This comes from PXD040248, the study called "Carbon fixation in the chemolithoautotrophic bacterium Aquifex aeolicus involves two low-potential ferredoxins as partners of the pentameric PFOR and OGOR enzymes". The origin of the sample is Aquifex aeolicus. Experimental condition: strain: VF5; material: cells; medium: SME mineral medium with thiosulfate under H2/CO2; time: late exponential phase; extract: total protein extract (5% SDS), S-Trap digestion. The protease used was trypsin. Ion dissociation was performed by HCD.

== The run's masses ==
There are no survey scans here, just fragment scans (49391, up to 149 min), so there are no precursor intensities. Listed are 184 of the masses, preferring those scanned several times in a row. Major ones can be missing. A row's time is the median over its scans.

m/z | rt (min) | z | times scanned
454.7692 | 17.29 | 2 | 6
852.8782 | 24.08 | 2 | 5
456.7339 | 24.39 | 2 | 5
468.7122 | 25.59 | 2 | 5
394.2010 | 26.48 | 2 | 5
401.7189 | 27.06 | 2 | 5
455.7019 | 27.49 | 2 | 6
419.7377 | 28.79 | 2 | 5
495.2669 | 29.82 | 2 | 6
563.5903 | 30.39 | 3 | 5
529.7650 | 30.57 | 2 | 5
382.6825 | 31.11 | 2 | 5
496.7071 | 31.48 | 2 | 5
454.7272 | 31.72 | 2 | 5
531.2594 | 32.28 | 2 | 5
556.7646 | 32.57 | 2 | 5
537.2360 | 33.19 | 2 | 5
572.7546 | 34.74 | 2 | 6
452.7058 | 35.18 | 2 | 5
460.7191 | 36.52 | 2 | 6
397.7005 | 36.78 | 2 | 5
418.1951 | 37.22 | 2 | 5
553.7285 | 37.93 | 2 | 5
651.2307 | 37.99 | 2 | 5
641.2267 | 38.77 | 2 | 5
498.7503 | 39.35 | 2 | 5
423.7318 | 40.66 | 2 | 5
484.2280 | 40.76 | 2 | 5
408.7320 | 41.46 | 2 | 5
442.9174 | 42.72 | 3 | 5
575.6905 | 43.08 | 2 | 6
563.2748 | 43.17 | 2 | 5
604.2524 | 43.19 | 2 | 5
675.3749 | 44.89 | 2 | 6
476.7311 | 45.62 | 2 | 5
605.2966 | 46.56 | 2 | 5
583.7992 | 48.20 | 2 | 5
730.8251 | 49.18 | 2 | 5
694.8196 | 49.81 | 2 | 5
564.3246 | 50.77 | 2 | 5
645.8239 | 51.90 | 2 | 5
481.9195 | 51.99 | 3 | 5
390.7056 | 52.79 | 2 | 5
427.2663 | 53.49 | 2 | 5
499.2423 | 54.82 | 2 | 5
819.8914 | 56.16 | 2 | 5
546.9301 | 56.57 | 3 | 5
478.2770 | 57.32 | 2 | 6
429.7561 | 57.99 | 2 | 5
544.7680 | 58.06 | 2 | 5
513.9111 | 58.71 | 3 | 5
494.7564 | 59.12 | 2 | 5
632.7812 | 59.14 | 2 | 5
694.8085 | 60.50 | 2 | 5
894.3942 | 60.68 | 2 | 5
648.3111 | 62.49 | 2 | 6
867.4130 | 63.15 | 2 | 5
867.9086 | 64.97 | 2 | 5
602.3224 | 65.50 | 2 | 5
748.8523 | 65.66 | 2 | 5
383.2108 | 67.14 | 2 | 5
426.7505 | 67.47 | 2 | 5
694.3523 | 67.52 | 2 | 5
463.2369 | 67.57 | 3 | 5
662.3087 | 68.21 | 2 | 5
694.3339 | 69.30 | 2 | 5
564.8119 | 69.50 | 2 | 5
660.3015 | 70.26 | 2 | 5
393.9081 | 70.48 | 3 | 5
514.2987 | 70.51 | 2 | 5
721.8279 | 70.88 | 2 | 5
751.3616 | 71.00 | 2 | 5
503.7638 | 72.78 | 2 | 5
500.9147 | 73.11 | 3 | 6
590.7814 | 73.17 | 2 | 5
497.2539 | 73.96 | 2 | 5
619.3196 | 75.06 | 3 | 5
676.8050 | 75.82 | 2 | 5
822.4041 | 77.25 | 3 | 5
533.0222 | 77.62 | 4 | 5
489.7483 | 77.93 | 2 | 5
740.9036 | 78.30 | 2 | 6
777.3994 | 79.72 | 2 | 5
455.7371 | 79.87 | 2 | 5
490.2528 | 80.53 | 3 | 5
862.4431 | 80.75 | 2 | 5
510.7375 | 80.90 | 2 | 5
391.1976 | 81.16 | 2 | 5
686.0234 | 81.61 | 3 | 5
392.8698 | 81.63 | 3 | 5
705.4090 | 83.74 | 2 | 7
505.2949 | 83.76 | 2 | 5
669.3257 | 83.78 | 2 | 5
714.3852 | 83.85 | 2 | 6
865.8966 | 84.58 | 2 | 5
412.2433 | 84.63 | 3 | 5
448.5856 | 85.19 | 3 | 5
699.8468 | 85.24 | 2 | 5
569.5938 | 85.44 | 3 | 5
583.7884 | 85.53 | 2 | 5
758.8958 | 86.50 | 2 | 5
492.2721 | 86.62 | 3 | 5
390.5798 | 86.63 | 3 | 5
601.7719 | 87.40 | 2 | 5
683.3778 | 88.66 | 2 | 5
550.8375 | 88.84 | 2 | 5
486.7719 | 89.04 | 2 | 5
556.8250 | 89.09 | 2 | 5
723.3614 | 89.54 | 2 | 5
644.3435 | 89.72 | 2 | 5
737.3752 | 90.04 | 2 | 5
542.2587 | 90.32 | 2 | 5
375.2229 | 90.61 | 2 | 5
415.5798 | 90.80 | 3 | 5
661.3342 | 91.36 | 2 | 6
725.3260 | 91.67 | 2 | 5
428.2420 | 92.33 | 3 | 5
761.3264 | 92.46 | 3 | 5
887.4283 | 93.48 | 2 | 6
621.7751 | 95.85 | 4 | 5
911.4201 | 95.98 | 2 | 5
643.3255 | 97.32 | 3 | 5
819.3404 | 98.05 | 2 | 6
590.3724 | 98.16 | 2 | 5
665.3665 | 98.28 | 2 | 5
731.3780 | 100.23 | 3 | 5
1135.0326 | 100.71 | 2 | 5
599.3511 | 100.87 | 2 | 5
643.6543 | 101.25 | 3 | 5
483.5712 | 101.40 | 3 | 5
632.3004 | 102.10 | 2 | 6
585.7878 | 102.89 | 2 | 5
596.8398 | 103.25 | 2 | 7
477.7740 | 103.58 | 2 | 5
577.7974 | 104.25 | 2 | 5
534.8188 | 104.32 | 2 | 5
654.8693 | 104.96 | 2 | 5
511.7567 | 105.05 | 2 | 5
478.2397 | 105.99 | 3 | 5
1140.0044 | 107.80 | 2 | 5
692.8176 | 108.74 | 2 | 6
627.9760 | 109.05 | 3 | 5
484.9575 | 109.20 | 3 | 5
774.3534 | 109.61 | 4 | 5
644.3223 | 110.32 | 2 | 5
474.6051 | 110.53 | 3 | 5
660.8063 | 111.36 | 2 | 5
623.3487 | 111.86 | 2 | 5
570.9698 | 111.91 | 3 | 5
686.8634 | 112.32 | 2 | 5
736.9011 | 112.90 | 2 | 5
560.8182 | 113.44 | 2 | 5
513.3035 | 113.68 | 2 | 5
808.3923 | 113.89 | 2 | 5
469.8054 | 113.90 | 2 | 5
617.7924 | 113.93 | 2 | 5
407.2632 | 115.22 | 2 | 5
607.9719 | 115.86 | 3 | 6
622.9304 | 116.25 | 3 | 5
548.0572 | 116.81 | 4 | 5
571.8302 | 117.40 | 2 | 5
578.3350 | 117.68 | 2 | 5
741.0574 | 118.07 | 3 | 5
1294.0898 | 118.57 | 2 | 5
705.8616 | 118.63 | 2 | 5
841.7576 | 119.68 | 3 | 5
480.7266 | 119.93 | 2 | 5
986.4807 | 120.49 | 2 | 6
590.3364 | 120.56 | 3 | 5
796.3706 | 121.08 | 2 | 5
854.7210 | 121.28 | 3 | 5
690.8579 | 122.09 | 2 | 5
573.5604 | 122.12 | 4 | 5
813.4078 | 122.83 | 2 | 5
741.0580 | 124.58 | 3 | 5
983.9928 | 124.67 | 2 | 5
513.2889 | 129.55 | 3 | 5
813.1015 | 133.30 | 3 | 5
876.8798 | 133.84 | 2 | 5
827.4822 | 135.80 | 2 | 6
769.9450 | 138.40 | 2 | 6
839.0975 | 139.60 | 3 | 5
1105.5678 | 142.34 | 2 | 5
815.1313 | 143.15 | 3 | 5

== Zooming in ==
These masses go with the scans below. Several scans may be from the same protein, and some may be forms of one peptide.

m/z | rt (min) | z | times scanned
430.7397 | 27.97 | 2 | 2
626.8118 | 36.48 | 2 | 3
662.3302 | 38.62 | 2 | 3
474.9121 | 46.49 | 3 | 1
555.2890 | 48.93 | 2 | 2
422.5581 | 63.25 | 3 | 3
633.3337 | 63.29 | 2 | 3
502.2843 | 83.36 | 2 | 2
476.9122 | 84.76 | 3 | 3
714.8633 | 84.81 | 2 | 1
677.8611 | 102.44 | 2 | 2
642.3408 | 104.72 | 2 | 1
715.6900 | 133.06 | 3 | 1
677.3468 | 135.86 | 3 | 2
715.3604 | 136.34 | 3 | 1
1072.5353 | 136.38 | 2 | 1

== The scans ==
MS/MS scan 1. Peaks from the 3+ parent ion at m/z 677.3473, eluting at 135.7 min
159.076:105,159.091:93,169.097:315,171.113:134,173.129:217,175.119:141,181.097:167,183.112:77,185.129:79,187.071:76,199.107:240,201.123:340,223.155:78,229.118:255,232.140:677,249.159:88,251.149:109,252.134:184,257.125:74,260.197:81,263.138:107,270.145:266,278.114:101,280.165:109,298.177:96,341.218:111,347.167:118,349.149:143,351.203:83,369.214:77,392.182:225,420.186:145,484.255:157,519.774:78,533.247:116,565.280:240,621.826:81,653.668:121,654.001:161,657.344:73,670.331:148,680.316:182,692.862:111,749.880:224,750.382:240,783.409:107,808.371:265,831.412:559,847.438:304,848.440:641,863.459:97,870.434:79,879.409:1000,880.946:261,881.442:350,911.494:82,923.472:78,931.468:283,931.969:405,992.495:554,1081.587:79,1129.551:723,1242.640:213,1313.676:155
Marked peaks: 175.119 = y1, 232.140 = y2, 347.167 = y3, 533.247 = y4, 680.316 = y5, 808.371 = y6, 879.409 = y7, 992.495 = y8, 1129.551 = y9, 565.280 = y9++, 1242.640 = y10, 621.826 = y10++, 1313.676 = y11, 657.344 = y11++, 692.862 = y12++, 749.880 = y13++, 831.412 = y14++, 880.946 = y15++, 931.468 = y16++, 653.668 = y17+++, 169.097 = b2, 270.145 = b3, 369.214 = b4, 519.774 = b10++, 252.134 = b3-H2O, 351.203 = b4-H2O, 341.218 = a4, 171.113 = int PT-CO, 173.129 = int TV-CO, 181.097 = int PT-H2O, 183.112 = int TV-H2O, 185.129 = int AI, 199.107 = int PT, 201.123 = int TV, 223.155 = int IH-CO, 251.149 = int IH, 257.125 = int NAA, 263.138 = int VY, 278.114 = int YN, 280.165 = int PTV-H2O, 298.177 = int PTV, 349.149 = int YNA, 420.186 = int YNAA, 159.091 = W immonium, 654.001 = y17+++ isotope, 750.382 = y13++ isotope, 881.442 = y15++ isotope, 931.969 = y16++ isotope
Rank 1: APTVYNAAIHIAQFWDGR [high]
From: Cytochrome c peroxidase (cpx, O66533)

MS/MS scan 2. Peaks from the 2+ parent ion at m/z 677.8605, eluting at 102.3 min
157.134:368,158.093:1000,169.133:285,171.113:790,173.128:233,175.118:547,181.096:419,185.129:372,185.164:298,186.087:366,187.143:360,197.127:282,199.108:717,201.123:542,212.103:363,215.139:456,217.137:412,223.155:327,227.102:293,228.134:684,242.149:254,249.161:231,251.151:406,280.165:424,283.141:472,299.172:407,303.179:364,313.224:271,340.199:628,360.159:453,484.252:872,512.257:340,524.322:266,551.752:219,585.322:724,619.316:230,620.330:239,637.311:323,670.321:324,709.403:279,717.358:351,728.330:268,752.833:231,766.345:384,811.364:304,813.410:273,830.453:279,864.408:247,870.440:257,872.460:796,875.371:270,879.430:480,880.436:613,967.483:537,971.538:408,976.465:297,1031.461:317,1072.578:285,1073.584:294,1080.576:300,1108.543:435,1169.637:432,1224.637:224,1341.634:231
Marked peaks: 340.199 = y3, 524.322 = y5, 709.403 = y7, 872.460 = y8, 971.538 = y9, 1072.578 = y10, 1169.637 = y11, 585.322 = y11++, 186.087 = b2, 283.141 = b3, 185.129 = y2-H2O, 158.093 = a2, 1073.584 = y10 isotope
Rank 1: NAPTVYNAAIHIA [high]
From: Cytochrome c peroxidase (cpx, O66533)

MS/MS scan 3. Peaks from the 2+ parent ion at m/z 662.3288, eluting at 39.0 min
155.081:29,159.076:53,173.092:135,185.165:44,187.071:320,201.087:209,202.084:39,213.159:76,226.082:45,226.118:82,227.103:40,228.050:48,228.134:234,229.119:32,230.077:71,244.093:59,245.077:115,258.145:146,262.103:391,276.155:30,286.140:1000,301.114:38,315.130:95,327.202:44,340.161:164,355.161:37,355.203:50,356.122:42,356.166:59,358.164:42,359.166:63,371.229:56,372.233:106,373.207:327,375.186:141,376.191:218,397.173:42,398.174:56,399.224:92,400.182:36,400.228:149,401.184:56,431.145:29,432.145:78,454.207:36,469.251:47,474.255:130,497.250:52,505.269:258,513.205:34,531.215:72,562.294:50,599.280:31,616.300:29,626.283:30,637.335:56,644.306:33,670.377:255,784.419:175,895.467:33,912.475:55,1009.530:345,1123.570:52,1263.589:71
Marked peaks: 276.155 = y2, 373.207 = y3, 474.255 = y4, 670.377 = y6, 784.419 = y7, 912.475 = y8, 1009.530 = y9, 505.269 = y9++, 1123.570 = y10, 562.294 = y10++, 201.087 = b2, 315.130 = b3, 258.145 = y2-H2O, 173.092 = a2, 340.161 = int NPQ, 454.207 = int NPQN
Rank 1: AENPQNPVTPEK [high]
From: Cytochrome c peroxidase (cpx, O66533)

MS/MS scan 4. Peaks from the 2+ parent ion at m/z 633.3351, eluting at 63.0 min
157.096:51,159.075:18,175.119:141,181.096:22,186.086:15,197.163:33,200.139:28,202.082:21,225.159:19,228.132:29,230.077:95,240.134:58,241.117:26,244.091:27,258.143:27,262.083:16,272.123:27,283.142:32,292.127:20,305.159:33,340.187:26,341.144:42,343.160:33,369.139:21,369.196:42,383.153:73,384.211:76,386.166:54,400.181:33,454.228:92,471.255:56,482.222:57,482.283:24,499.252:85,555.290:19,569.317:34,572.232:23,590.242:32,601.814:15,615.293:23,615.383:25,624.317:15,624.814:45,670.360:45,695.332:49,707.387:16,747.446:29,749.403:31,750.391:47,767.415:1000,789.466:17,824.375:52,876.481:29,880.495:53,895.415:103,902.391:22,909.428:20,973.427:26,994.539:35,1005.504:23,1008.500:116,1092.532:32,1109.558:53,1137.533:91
Marked peaks: 175.119 = y1, 369.196 = y3, 482.283 = y4, 569.317 = y5, 670.360 = y6, 767.415 = y7, 384.211 = y7++, 880.495 = y8, 994.539 = y9, 1109.558 = y10, 555.290 = y10++, 157.096 = b2, 272.123 = b3, 386.166 = b4, 499.252 = b5, 749.403 = y7-H2O, 750.391 = y7-NH3, 1092.532 = y10-NH3, 369.139 = b4-NH3, 482.222 = b5-NH3, 471.255 = a5, 624.317 = p-H2O++, 624.814 = p-NH3++, 200.139 = int NL-CO, 202.082 = int DN-CO, 228.132 = int NL, 230.077 = int DN, 240.134 = int SIG-H2O, 258.143 = int SIG, 343.160 = int DNL
Rank 1: GVDNLPTSIGHR [high]
From: Cytochrome c peroxidase (cpx, O66533)

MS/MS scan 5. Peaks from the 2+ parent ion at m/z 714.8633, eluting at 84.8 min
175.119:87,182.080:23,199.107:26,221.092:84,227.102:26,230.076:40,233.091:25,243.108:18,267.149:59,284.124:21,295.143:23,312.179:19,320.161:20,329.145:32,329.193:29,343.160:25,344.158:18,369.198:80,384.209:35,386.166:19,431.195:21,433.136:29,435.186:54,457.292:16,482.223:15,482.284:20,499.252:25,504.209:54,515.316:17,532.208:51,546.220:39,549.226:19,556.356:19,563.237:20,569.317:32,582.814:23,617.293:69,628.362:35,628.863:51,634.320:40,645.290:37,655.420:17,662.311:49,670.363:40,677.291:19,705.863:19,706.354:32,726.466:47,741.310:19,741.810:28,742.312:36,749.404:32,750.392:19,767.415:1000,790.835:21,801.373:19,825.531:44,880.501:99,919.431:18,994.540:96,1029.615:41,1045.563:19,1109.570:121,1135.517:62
Relative to scan 4, the neutral mass is about 163.06 Da heavier. Shared peaks include that scan's y4, y5, y6, y7, y7++, y8, y9 and y10. Moved by the same mass: scan 4's b2 to 320.161 (b3 here), b3 to 435.186 (b4 here), b4 to 549.226 (b5 here), b5 to 662.311 (b6 here).
Marked peaks: 175.119 = y1, 312.179 = y2, 369.198 = y3, 482.284 = y4, 569.317 = y5, 670.363 = y6, 767.415 = y7, 384.209 = y7++, 880.501 = y8, 994.540 = y9, 1109.570 = y10, 221.092 = b2, 320.161 = b3, 435.186 = b4, 549.226 = b5, 662.311 = b6, 749.404 = y7-H2O, 750.392 = y7-NH3, 532.208 = b5-NH3, 645.290 = b6-NH3, 634.320 = a6, 705.863 = p-H2O++, 706.354 = p-NH3++, 199.107 = int PT, 230.076 = int DN, 329.145 = int VDN, 343.160 = int DNL, 386.166 = int GVDN
Rank 1: YGVDNLPTSIGHR [high]
From: Cytochrome c peroxidase (cpx, O66533)
Further peaks fit a co-eluting peptide: GDPEGFVAVVKPGR/2 at m/z 714.38, with 329.193 = y3, 457.292 = y4, 556.356 = y5, 655.420 = y6, 726.466 = y7, 825.531 = y8, 1029.615 = y10

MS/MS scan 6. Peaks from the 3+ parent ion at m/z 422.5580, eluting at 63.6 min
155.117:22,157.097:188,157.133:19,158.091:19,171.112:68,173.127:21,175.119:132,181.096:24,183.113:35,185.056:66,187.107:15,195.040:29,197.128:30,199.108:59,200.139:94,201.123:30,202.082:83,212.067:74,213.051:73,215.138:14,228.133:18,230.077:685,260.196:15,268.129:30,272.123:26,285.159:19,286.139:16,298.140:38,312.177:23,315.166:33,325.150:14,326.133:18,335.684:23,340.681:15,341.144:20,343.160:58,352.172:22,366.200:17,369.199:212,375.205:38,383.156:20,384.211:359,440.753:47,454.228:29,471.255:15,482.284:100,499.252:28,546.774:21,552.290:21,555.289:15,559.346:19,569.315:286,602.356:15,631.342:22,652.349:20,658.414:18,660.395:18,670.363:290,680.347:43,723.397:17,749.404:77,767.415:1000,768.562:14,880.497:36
The same neutral mass as scan 4, in a different charge state. The peaks in common include that scan's y3, y4, y5, y6, y7, y7++, y8 and y10++.
Marked peaks: 175.119 = y1, 312.177 = y2, 369.199 = y3, 482.284 = y4, 569.315 = y5, 285.159 = y5++, 670.363 = y6, 335.684 = y6++, 767.415 = y7, 384.211 = y7++, 880.497 = y8, 440.753 = y8++, 555.289 = y10++, 157.097 = b2, 272.123 = b3, 499.252 = b5, 158.091 = y1-NH3, 352.172 = y3-NH3, 552.290 = y5-NH3, 652.349 = y6-H2O, 749.404 = y7-H2O, 375.205 = y7-H2O++, 546.774 = y10-NH3++, 471.255 = a5, 171.112 = int IG, 173.127 = int SI-CO, 181.096 = int PT-H2O, 183.113 = int SI-H2O, 199.108 = int PT, 200.139 = int NL-CO, 201.123 = int SI, 202.082 = int DN-CO, 228.133 = int NL, 230.077 = int DN, 268.129 = int PTS-H2O, 286.139 = int PTS, 343.160 = int DNL
Rank 1: GVDNLPTSIGHR [high]
From: Cytochrome c peroxidase (cpx, O66533)

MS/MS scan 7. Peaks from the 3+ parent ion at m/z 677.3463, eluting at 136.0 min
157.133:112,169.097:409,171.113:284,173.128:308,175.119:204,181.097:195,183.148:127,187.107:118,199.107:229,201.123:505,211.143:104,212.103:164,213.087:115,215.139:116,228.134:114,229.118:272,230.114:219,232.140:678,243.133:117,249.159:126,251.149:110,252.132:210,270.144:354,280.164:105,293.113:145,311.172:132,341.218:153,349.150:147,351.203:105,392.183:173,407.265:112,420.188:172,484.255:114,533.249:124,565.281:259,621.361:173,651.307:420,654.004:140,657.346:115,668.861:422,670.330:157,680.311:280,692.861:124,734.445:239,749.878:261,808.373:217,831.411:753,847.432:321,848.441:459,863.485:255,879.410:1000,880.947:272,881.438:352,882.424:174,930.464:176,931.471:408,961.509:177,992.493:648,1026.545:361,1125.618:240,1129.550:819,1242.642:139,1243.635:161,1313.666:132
Same precursor as scan 1 and at about the same time. The peaks in common include that scan's y10, y11, y11++, y12++, y13++, y14++, y15++ and y16++.
Marked peaks: 175.119 = y1, 232.140 = y2, 533.249 = y4, 680.311 = y5, 808.373 = y6, 879.410 = y7, 992.493 = y8, 1129.550 = y9, 565.281 = y9++, 1242.642 = y10, 1313.666 = y11, 657.346 = y11++, 692.861 = y12++, 749.878 = y13++, 831.411 = y14++, 880.947 = y15++, 931.471 = y16++, 169.097 = b2, 270.144 = b3, 252.132 = b3-H2O, 351.203 = b4-H2O, 171.113 = int PT-CO, 173.128 = int TV-CO, 181.097 = int PT-H2O, 199.107 = int PT, 201.123 = int TV, 251.149 = int IH, 349.150 = int YNA, 420.188 = int YNAA, 1243.635 = y10 isotope
Rank 1: APTVYNAAIHIAQFWDGR [high]
From: Cytochrome c peroxidase (cpx, O66533)

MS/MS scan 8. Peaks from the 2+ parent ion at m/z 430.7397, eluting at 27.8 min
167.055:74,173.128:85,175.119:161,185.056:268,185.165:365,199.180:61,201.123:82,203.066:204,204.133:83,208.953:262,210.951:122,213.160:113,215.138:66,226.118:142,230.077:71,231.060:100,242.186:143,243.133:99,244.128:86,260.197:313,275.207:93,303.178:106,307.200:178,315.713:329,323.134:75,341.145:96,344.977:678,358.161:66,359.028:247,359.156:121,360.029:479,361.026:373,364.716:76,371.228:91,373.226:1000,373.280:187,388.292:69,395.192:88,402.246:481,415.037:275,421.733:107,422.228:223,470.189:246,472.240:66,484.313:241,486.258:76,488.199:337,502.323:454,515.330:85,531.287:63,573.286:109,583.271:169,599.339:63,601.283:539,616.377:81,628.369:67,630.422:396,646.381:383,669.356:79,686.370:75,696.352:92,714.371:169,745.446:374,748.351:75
Marked peaks: 260.197 = y2, 373.280 = y3, 502.323 = y4, 630.422 = y5, 315.713 = y5++, 745.446 = y6, 373.226 = y6++, 231.060 = b2, 359.156 = b3, 488.199 = b4, 601.283 = b5, 714.371 = b6, 242.186 = y2-H2O, 484.313 = y4-H2O, 307.200 = y5-NH3++, 364.716 = y6-NH3++, 341.145 = b3-H2O, 470.189 = b4-H2O, 583.271 = b5-H2O, 696.352 = b6-H2O, 203.066 = a2, 573.286 = a5, 686.370 = a6, 421.733 = p-H2O++, 422.228 = p-NH3++, 215.138 = int EL-CO, 243.133 = int EL, 244.128 = int DK, 371.228 = int KEL, 486.258 = int DKEL
Rank 1: DDKELLK [high]
From: Cytochrome c peroxidase (cpx, O66533)

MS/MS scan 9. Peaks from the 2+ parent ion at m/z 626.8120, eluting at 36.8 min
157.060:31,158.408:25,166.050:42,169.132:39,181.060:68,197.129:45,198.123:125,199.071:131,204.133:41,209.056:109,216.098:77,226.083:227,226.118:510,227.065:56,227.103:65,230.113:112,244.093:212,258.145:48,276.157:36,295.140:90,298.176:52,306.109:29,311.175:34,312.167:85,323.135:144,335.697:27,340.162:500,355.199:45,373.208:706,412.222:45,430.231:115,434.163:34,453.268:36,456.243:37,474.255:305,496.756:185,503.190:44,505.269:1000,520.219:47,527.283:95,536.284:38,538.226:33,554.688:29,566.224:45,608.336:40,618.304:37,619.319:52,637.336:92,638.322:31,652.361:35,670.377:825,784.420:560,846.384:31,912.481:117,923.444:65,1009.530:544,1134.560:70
Compared with scan 3, this peptide measures about 71.03 Da lighter. Shared peaks include that scan's y2, y3, y4, y6, y7, y8, y9 and y9++. Shifted by that mass: scan 3's b3 to 244.093 (b2 here).
Marked peaks: 276.157 = y2, 373.208 = y3, 474.255 = y4, 670.377 = y6, 784.420 = y7, 912.481 = y8, 1009.530 = y9, 505.269 = y9++, 244.093 = b2, 258.145 = y2-H2O, 355.199 = y3-H2O, 456.243 = y4-H2O, 652.361 = y6-H2O, 496.756 = y9-NH3++, 226.083 = b2-H2O, 227.065 = b2-NH3, 323.135 = b3-H2O, 566.224 = b5-NH3, 216.098 = a2, 618.304 = p-NH3++, 169.132 = int PV-CO, 197.129 = int PV, 198.123 = int PQ-CO, 226.118 = int PQ, 227.103 = int PE, 298.176 = int PVT, 340.162 = int NPQ, 412.222 = int NPVT, 536.284 = int PQNPV
Rank 1: ENPQNPVTPEK [high]
From: Cytochrome c peroxidase (cpx, O66533)

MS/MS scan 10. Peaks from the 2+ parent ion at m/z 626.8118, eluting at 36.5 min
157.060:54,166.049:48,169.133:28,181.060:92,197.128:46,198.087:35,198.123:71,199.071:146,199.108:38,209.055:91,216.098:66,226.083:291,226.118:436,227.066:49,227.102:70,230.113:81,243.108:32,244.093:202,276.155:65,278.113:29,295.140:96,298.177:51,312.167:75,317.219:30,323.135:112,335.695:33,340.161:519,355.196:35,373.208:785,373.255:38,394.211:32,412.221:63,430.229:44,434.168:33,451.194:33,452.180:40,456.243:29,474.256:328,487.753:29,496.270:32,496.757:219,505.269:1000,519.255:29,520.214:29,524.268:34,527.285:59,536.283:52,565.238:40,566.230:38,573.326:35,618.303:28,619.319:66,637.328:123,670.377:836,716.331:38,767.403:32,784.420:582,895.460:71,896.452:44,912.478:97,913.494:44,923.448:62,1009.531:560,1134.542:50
Same precursor as scan 9 and at about the same time. Shared peaks include scan 9's y2, y3, y4, y6, y7, y8, y9 and y9++.
Marked peaks: 276.155 = y2, 373.208 = y3, 474.256 = y4, 573.326 = y5, 670.377 = y6, 335.695 = y6++, 784.420 = y7, 912.478 = y8, 1009.531 = y9, 505.269 = y9++, 244.093 = b2, 355.196 = y3-H2O, 456.243 = y4-H2O, 895.460 = y8-NH3, 496.757 = y9-NH3++, 226.083 = b2-H2O, 227.066 = b2-NH3, 323.135 = b3-H2O, 451.194 = b4-H2O, 452.180 = b4-NH3, 565.238 = b5-H2O, 216.098 = a2, 618.303 = p-NH3++, 169.133 = int PV-CO, 197.128 = int PV, 198.123 = int PQ-CO, 199.108 = int TP, 226.118 = int PQ, 227.102 = int PE, 243.108 = int QN, 298.177 = int PVT, 340.161 = int NPQ, 412.221 = int NPVT, 524.268 = int PVTPE, 536.283 = int PQNPV, 637.328 = int PQNPVT
Rank 1: ENPQNPVTPEK [high]
From: Cytochrome c peroxidase (cpx, O66533)

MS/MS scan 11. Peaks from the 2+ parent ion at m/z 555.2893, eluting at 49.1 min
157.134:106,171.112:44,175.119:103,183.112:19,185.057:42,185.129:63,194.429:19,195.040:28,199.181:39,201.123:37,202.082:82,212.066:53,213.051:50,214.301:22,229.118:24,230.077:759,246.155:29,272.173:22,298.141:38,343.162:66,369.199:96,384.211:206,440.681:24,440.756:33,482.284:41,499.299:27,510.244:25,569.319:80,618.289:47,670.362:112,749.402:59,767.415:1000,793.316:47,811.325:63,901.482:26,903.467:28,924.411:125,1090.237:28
Against scan 6, this peptide measures about 156.09 Da lighter. Recurring here: scan 6's y1, y3, y4, y5, y6, y7, y7++ and y8++. Shifted by that mass: that scan's b5 to 343.162 (b3 here).
Marked peaks: 175.119 = y1, 369.199 = y3, 482.284 = y4, 569.319 = y5, 670.362 = y6, 767.415 = y7, 384.211 = y7++, 440.756 = y8++, 230.077 = b2, 343.162 = b3, 749.402 = y7-H2O, 212.066 = b2-H2O, 213.051 = b2-NH3, 202.082 = a2, 171.112 = int IG, 183.112 = int SI-H2O, 201.123 = int SI
Rank 1: DNLPTSIGHR [high]
From: Cytochrome c peroxidase (cpx, O66533)

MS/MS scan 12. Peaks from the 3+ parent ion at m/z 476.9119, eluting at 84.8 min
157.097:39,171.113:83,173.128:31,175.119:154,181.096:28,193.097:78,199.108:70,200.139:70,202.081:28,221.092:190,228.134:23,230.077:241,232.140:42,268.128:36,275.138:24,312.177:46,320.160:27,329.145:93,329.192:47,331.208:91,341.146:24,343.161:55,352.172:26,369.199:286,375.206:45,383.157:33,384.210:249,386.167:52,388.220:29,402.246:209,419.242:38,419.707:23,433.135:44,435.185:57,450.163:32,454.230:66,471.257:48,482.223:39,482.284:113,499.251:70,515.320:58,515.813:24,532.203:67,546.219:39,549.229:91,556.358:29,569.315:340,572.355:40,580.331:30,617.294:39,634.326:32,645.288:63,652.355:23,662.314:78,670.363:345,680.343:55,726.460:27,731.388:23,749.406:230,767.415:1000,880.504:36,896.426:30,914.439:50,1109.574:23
Same neutral mass as scan 5, in a different charge state and at about the same time. Shared peaks include scan 5's y3, y4, y5, y6, y7, y7++, y8 and y10.
Marked peaks: 175.119 = y1, 312.177 = y2, 369.199 = y3, 482.284 = y4, 569.315 = y5, 670.363 = y6, 767.415 = y7, 384.210 = y7++, 880.504 = y8, 1109.574 = y10, 221.092 = b2, 320.160 = b3, 435.185 = b4, 549.229 = b5, 662.314 = b6, 352.172 = y3-NH3, 652.355 = y6-H2O, 749.406 = y7-H2O, 375.206 = y7-H2O++, 532.203 = b5-NH3, 645.288 = b6-NH3, 193.097 = a2, 157.097 = int GV, 171.113 = int IG, 181.096 = int PT-H2O, 199.108 = int PT, 200.139 = int NL-CO, 202.081 = int DN-CO, 228.134 = int NL, 230.077 = int DN, 329.145 = int VDN, 343.161 = int DNL, 386.167 = int GVDN
Rank 1: YGVDNLPTSIGHR [high]
From: Cytochrome c peroxidase (cpx, O66533)

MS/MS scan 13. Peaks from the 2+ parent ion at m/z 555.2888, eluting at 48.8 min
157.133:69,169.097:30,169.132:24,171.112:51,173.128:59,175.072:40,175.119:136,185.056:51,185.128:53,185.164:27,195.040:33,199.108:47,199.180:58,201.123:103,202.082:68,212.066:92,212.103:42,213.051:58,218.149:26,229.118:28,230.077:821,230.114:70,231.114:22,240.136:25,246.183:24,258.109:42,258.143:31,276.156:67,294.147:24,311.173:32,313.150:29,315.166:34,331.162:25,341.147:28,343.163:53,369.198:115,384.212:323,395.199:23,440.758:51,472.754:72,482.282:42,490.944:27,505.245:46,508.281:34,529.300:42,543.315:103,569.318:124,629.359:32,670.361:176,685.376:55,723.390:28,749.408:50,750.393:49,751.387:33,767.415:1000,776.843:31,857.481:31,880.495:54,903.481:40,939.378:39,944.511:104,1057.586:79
The same precursor as scan 11 and at about the same time. Shared peaks include that scan's y1, y3, y4, y5, y6, y7, y7++ and y8++.
Marked peaks: 175.119 = y1, 369.198 = y3, 482.282 = y4, 569.318 = y5, 670.361 = y6, 767.415 = y7, 384.212 = y7++, 880.495 = y8, 440.758 = y8++, 230.077 = b2, 343.163 = b3, 276.156 = y5-H2O++, 749.408 = y7-H2O, 750.393 = y7-NH3, 212.066 = b2-H2O, 213.051 = b2-NH3, 202.082 = a2, 315.166 = a3, 171.112 = int IG, 173.128 = int SI-CO, 199.108 = int PT, 201.123 = int SI, 240.136 = int SIG-H2O, 258.143 = int SIG
Rank 1: DNLPTSIGHR [high]
From: Cytochrome c peroxidase (cpx, O66533)

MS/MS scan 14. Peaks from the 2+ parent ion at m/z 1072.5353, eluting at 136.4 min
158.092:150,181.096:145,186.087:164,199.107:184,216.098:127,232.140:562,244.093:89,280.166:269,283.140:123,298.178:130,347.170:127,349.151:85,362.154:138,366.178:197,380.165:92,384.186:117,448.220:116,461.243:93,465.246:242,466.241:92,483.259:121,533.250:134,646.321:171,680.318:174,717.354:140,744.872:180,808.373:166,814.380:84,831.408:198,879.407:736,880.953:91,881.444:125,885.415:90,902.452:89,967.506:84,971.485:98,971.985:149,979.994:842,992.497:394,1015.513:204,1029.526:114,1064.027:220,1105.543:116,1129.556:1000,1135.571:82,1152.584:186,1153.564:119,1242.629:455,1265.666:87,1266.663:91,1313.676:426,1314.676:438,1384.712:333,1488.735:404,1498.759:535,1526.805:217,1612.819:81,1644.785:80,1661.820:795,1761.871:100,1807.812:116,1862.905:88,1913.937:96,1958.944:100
Relative to scan 1, this peptide measures about 114.04 Da heavier. Shared peaks include that scan's y5, y6, y7, y8, y9, y10, y11 and y15++. Moved by the same mass: that scan's b2 to 283.140 (b3 here), b3 to 384.186 (b4 here), b4 to 483.259 (b5 here).
Marked peaks: 232.140 = y2, 347.170 = y3, 533.250 = y4, 680.318 = y5, 808.373 = y6, 879.407 = y7, 992.497 = y8, 1129.556 = y9, 1242.629 = y10, 1313.676 = y11, 1384.712 = y12, 1498.759 = y13, 1661.820 = y14, 880.953 = y15++, 979.994 = y17++, 186.087 = b2, 283.140 = b3, 384.186 = b4, 483.259 = b5, 646.321 = b6, 831.408 = b8, 902.452 = b9, 1015.513 = b10, 1152.584 = b11, 1265.666 = b12, 1644.785 = y14-NH3, 971.485 = y17-NH3++, 366.178 = b4-H2O, 465.246 = b5-H2O, 814.380 = b8-NH3, 885.415 = b9-NH3, 1135.571 = b11-NH3, 158.092 = a2, 1064.027 = p-NH3++, 181.096 = int PT-H2O, 199.107 = int PT, 280.166 = int PTV-H2O, 298.178 = int PTV, 349.151 = int YNA, 448.220 = int VYNA, 461.243 = int PTVY, 971.985 = y17-NH3++ isotope, 1266.663 = b12 isotope, 1314.676 = y11 isotope
Rank 1: NAPTVYNAAIHIAQFWDGR [high]
From: Cytochrome c peroxidase (cpx, O66533)

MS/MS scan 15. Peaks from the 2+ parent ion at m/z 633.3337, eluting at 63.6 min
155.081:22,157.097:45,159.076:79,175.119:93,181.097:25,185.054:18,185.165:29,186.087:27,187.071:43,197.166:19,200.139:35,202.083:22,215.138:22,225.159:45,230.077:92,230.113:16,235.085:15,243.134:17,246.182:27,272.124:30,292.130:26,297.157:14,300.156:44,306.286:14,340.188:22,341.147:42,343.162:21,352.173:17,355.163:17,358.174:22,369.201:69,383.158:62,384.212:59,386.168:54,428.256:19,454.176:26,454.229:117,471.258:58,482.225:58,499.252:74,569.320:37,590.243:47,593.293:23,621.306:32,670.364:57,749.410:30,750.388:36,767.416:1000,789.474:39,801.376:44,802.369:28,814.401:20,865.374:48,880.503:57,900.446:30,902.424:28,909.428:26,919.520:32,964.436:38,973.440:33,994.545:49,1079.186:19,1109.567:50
The same neutral mass as scan 6, at another charge and at about the same time. The peaks in common include that scan's b5, y1, y3, y5, y6, y7, y7++ and y8.
Marked peaks: 175.119 = y1, 369.201 = y3, 569.320 = y5, 670.364 = y6, 767.416 = y7, 384.212 = y7++, 880.503 = y8, 994.545 = y9, 1109.567 = y10, 157.097 = b2, 272.124 = b3, 386.168 = b4, 499.252 = b5, 352.173 = y3-NH3, 749.410 = y7-H2O, 750.388 = y7-NH3, 482.225 = b5-NH3, 358.174 = a4, 471.258 = a5, 202.083 = int DN-CO, 230.077 = int DN, 343.162 = int DNL
Rank 1: GVDNLPTSIGHR [high]
From: Cytochrome c peroxidase (cpx, O66533)

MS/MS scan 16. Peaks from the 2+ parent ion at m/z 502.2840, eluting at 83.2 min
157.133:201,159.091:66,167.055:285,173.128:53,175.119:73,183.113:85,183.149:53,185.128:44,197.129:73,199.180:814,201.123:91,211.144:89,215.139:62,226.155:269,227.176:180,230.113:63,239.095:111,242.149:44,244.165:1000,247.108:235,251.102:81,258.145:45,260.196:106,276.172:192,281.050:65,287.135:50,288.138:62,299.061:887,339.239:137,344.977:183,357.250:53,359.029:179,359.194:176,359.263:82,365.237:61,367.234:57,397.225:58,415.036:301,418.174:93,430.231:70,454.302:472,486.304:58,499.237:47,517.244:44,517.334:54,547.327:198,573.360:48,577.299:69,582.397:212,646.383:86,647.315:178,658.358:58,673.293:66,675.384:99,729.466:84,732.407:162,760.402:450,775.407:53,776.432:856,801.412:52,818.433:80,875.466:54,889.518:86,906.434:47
Marked peaks: 244.165 = y2, 357.250 = y3, 454.302 = y4, 582.397 = y5, 729.466 = y6, 365.237 = y6++, 647.315 = b5, 760.402 = b6, 226.155 = y2-H2O, 339.239 = y3-H2O, 247.108 = a2, 732.407 = a6, 486.304 = int FKPL
Rank 1: (-17.03)-QYFKPLPK [high]
From: Cytochrome c peroxidase (cpx, O66533)
Further peaks fit a co-eluting peptide: LITQGMVLK/2 at m/z 501.80, with 227.176 = b2, 260.196 = y2, 359.263 = y3, 547.327 = y5, 675.384 = y6, 776.432 = y7, 889.518 = y8

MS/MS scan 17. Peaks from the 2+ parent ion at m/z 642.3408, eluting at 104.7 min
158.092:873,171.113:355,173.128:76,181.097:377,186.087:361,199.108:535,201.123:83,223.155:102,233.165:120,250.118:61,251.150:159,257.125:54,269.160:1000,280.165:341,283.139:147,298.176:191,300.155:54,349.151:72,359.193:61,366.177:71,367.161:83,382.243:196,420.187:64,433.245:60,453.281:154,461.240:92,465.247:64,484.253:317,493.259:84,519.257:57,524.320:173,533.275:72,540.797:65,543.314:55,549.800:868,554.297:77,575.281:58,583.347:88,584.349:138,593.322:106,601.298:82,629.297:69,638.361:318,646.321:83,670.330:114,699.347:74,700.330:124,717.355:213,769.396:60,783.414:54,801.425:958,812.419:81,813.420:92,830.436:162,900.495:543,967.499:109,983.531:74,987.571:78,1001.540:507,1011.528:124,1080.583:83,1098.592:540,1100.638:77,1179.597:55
Relative to scan 2, the neutral mass is about 71.04 Da lighter. Recurring here: that scan's b2 and b3. Shifted by that mass: that scan's y3 to 269.160 (y2 here), y5 to 453.281 (y4 here), y7 to 638.361 (y6 here), y8 to 801.425 (y7 here), y9 to 900.495 (y8 here).
Marked peaks: 269.160 = y2, 382.243 = y3, 453.281 = y4, 524.320 = y5, 638.361 = y6, 801.425 = y7, 900.495 = y8, 1001.540 = y9, 1098.592 = y10, 549.800 = y10++, 186.087 = b2, 283.139 = b3, 646.321 = b6, 251.150 = y2-H2O, 983.531 = y9-H2O, 1080.583 = y10-H2O, 540.797 = y10-H2O++, 366.177 = b4-H2O, 367.161 = b4-NH3, 465.247 = b5-H2O, 629.297 = b6-NH3, 158.092 = a2, 171.113 = int PT-CO, 173.128 = int TV-CO, 181.097 = int PT-H2O, 199.108 = int PT, 201.123 = int TV, 257.125 = int NAA, 280.165 = int PTV-H2O, 298.176 = int PTV, 349.151 = int YNA, 420.187 = int YNAA, 461.240 = int PTVY, 575.281 = int PTVYN
Rank 1: NAPTVYNAAIHI [high]
From: Cytochrome c peroxidase (cpx, O66533)

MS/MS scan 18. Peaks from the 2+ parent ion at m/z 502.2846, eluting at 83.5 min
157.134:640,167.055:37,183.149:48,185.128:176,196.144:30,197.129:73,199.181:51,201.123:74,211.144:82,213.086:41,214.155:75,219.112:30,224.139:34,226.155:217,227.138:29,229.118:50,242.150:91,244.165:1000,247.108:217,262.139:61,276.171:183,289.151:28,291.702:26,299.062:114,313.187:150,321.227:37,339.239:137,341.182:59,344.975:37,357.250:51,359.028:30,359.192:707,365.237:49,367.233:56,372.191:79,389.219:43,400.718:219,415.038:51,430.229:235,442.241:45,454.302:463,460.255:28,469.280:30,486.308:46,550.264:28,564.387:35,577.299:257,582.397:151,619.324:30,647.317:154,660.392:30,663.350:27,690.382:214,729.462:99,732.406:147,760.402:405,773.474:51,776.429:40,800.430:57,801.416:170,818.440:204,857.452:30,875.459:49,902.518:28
Same precursor as scan 16 and at about the same time. Recurring here: scan 16's b5, b6, y2, y3, y4, y5, y6 and y6++.
Marked peaks: 244.165 = y2, 357.250 = y3, 454.302 = y4, 582.397 = y5, 291.702 = y5++, 729.462 = y6, 365.237 = y6++, 550.264 = b4, 647.317 = b5, 760.402 = b6, 857.452 = b7, 226.155 = y2-H2O, 227.138 = y2-NH3, 339.239 = y3-H2O, 372.191 = b6-NH3++, 247.108 = a2, 619.324 = a5, 732.406 = a6, 486.308 = int FKPL
Rank 1: (-17.03)-QYFKPLPK [high]
From: Cytochrome c peroxidase (cpx, O66533)

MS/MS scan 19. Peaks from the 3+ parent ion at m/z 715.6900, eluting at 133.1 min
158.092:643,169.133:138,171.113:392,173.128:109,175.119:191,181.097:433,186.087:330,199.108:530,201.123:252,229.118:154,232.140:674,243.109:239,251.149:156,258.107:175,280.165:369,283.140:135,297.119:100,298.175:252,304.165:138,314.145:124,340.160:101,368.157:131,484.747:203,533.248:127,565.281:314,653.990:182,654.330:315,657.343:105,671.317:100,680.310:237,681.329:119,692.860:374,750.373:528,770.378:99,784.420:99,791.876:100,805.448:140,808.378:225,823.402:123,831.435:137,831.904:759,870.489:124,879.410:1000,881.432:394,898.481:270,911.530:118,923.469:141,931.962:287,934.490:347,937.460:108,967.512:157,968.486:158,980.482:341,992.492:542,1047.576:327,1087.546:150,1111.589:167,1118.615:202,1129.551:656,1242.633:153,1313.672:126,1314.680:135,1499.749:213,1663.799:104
Against scan 14, the neutral mass is about 0.99 Da heavier. Shared peaks include scan 14's y4, y5, y6, y7, y8, y9, y10 and y11. Shifted by that mass, divided by the ion's charge: that scan's y13 to 1499.749, y15++ to 881.432, y17++ to 980.482.
Marked peaks: 175.119 = y1, 232.140 = y2, 533.248 = y4, 680.310 = y5, 808.378 = y6, 879.410 = y7, 992.492 = y8, 1129.551 = y9, 565.281 = y9++, 1242.633 = y10, 1313.672 = y11, 657.343 = y11++, 692.860 = y12++, 1499.749 = y13, 750.373 = y13++, 831.904 = y14++, 881.432 = y15++, 931.962 = y16++, 980.482 = y17++, 653.990 = y17+++, 186.087 = b2, 283.140 = b3, 158.092 = a2, 171.113 = int PT-CO, 173.128 = int TV-CO, 181.097 = int PT-H2O, 199.108 = int PT, 201.123 = int TV, 251.149 = int IH, 258.107 = int N(+0.98)AA, 280.165 = int PTV-H2O, 298.175 = int PTV, 654.330 = y17+++ isotope, 1314.680 = y11 isotope
Rank 1: NAPTVYN(+0.98)AAIHIAQFWDGR [high]
From: Cytochrome c peroxidase (cpx, O66533)

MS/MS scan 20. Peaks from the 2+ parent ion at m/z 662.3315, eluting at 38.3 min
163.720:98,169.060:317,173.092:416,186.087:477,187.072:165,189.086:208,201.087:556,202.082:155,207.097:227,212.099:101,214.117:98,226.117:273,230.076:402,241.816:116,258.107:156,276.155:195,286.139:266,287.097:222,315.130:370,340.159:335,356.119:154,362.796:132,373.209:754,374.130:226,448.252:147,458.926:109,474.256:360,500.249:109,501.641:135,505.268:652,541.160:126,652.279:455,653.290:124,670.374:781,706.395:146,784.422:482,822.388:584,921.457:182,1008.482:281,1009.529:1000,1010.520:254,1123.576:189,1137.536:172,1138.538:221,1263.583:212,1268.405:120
Same precursor as scan 3. Recurring here: that scan's y2, y3, y4, y6, y7, y9, y9++ and y10.
Marked peaks: 276.155 = y2, 373.209 = y3, 474.256 = y4, 670.374 = y6, 784.422 = y7, 1009.529 = y9, 505.268 = y9++, 1123.576 = y10, 201.087 = b2, 315.130 = b3, 173.092 = a2, 226.117 = int PQ, 340.159 = int NPQ
Rank 1: AENPQNPVTPEK [high]
From: Cytochrome c peroxidase (cpx, O66533)

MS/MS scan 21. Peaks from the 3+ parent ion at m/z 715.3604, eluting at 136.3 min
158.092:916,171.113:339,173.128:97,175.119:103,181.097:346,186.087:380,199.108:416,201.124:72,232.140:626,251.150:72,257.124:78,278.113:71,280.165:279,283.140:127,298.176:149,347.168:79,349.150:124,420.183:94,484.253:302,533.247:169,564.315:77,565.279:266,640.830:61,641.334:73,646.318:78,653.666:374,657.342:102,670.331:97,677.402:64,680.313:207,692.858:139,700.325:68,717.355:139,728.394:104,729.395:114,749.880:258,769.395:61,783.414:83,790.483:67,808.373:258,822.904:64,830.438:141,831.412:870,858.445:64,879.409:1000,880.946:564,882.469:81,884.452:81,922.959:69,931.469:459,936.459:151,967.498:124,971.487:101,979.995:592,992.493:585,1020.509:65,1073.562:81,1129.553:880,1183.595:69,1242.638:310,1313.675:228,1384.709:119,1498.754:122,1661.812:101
Same neutral mass as scan 14, at another charge and at about the same time. Shared peaks include scan 14's y9, y10, y11, y12, y13, y14, y15++ and y17++.
Marked peaks: 175.119 = y1, 232.140 = y2, 347.168 = y3, 533.247 = y4, 680.313 = y5, 808.373 = y6, 879.409 = y7, 992.493 = y8, 1129.553 = y9, 565.279 = y9++, 1242.638 = y10, 1313.675 = y11, 657.342 = y11++, 1384.709 = y12, 692.858 = y12++, 1498.754 = y13, 749.880 = y13++, 1661.812 = y14, 880.946 = y15++, 931.469 = y16++, 979.995 = y17++, 653.666 = y17+++, 186.087 = b2, 283.140 = b3, 646.318 = b6, 822.904 = y14-NH3++, 922.959 = y16-NH3++, 971.487 = y17-NH3++, 158.092 = a2, 171.113 = int PT-CO, 173.128 = int TV-CO, 181.097 = int PT-H2O, 199.108 = int PT, 201.124 = int TV, 251.150 = int IH, 257.124 = int NAA, 278.113 = int YN, 280.165 = int PTV-H2O, 298.176 = int PTV, 349.150 = int YNA
Rank 1: NAPTVYNAAIHIAQFWDGR [high]
From: Cytochrome c peroxidase (cpx, O66533)

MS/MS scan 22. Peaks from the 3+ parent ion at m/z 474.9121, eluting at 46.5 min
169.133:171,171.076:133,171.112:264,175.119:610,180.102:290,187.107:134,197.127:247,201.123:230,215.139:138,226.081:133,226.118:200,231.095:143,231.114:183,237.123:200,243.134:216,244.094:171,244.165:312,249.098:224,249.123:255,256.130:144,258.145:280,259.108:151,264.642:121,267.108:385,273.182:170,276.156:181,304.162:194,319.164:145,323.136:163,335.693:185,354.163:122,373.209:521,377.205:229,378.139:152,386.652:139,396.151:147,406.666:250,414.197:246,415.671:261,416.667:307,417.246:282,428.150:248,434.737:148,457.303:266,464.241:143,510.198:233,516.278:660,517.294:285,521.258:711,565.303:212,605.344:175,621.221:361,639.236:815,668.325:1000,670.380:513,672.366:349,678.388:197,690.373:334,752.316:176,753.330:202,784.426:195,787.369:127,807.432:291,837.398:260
Compared with scan 20, this peptide measures about 99.07 Da heavier. Shared peaks include that scan's y2, y3, y6 and y7. Shifted by that mass: that scan's b3 to 414.197 (b4 here).
Marked peaks: 276.156 = y2, 373.209 = y3, 187.107 = y3++, 670.380 = y6, 335.693 = y6++, 784.426 = y7, 171.112 = b2, 414.197 = b4, 258.145 = y2-H2O
Rank 1: VAENPQNPVTPEK [fairly high]
From: Cytochrome c peroxidase (cpx, O66533)
Further peaks fit a co-eluting peptide: EHENEIFGSTEK/3 at m/z 473.88, with 267.108 = b2, 377.205 = y3, 396.151 = b3, 510.198 = b4, 521.258 = y5, 639.236 = b5, 668.325 = y6, 752.316 = b6

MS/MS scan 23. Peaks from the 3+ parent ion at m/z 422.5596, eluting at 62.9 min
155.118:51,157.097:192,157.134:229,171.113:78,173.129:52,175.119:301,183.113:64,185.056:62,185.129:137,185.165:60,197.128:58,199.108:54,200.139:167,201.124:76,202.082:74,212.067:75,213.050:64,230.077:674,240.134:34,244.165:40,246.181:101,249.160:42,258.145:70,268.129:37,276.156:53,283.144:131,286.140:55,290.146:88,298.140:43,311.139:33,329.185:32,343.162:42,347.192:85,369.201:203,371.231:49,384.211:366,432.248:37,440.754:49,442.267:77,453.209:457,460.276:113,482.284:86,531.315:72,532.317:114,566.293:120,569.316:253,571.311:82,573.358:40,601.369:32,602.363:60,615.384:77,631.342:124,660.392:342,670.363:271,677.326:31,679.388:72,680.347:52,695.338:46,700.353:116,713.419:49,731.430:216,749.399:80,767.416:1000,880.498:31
Same neutral mass as scan 4, in a different charge state and at about the same time. The peaks in common include that scan's y1, y3, y4, y5, y6, y7, y7++ and y8.
Marked peaks: 175.119 = y1, 369.201 = y3, 482.284 = y4, 569.316 = y5, 670.363 = y6, 767.416 = y7, 384.211 = y7++, 880.498 = y8, 440.754 = y8++, 157.097 = b2, 276.156 = y5-H2O++, 749.399 = y7-H2O, 240.134 = int SIG-H2O, 258.145 = int SIG, 268.129 = int PTS-H2O, 286.140 = int PTS, 343.162 = int DNL
Rank 1: GVDNLPTSIGHR [high]
From: Cytochrome c peroxidase (cpx, O66533)

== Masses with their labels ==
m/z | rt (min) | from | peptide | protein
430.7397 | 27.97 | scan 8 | DDKELLK | cpx
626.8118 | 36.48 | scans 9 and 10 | ENPQNPVTPEK | cpx
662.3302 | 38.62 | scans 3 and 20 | AENPQNPVTPEK | cpx
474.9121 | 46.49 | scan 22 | VAENPQNPVTPEK | cpx
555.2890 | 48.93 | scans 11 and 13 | DNLPTSIGHR | cpx
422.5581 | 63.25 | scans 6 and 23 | GVDNLPTSIGHR | cpx
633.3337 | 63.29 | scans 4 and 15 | GVDNLPTSIGHR | cpx
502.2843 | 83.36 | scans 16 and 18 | (-17.03)-QYFKPLPK | cpx
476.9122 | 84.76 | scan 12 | YGVDNLPTSIGHR | cpx
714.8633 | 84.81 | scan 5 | YGVDNLPTSIGHR | cpx
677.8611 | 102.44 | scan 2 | NAPTVYNAAIHIA | cpx
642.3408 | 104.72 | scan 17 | NAPTVYNAAIHI | cpx
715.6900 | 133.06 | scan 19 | NAPTVYN(+0.98)AAIHIAQFWDGR | cpx
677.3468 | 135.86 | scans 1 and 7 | APTVYNAAIHIAQFWDGR | cpx
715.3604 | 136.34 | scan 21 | NAPTVYNAAIHIAQFWDGR | cpx
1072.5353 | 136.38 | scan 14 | NAPTVYNAAIHIAQFWDGR | cpx

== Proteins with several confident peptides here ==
- Scans 1, 2, 3, 4, 5, 6, 7, 8, 9, 10, 11, 12, 13, 14, 15, 16, 17, 18, 19, 20, 21, 22 and 23: 12 peptides of Cytochrome c peroxidase (cpx, O66533). These scans cover residues 22-28, 32-52, 82-94 and 101-119 of its 355 residues.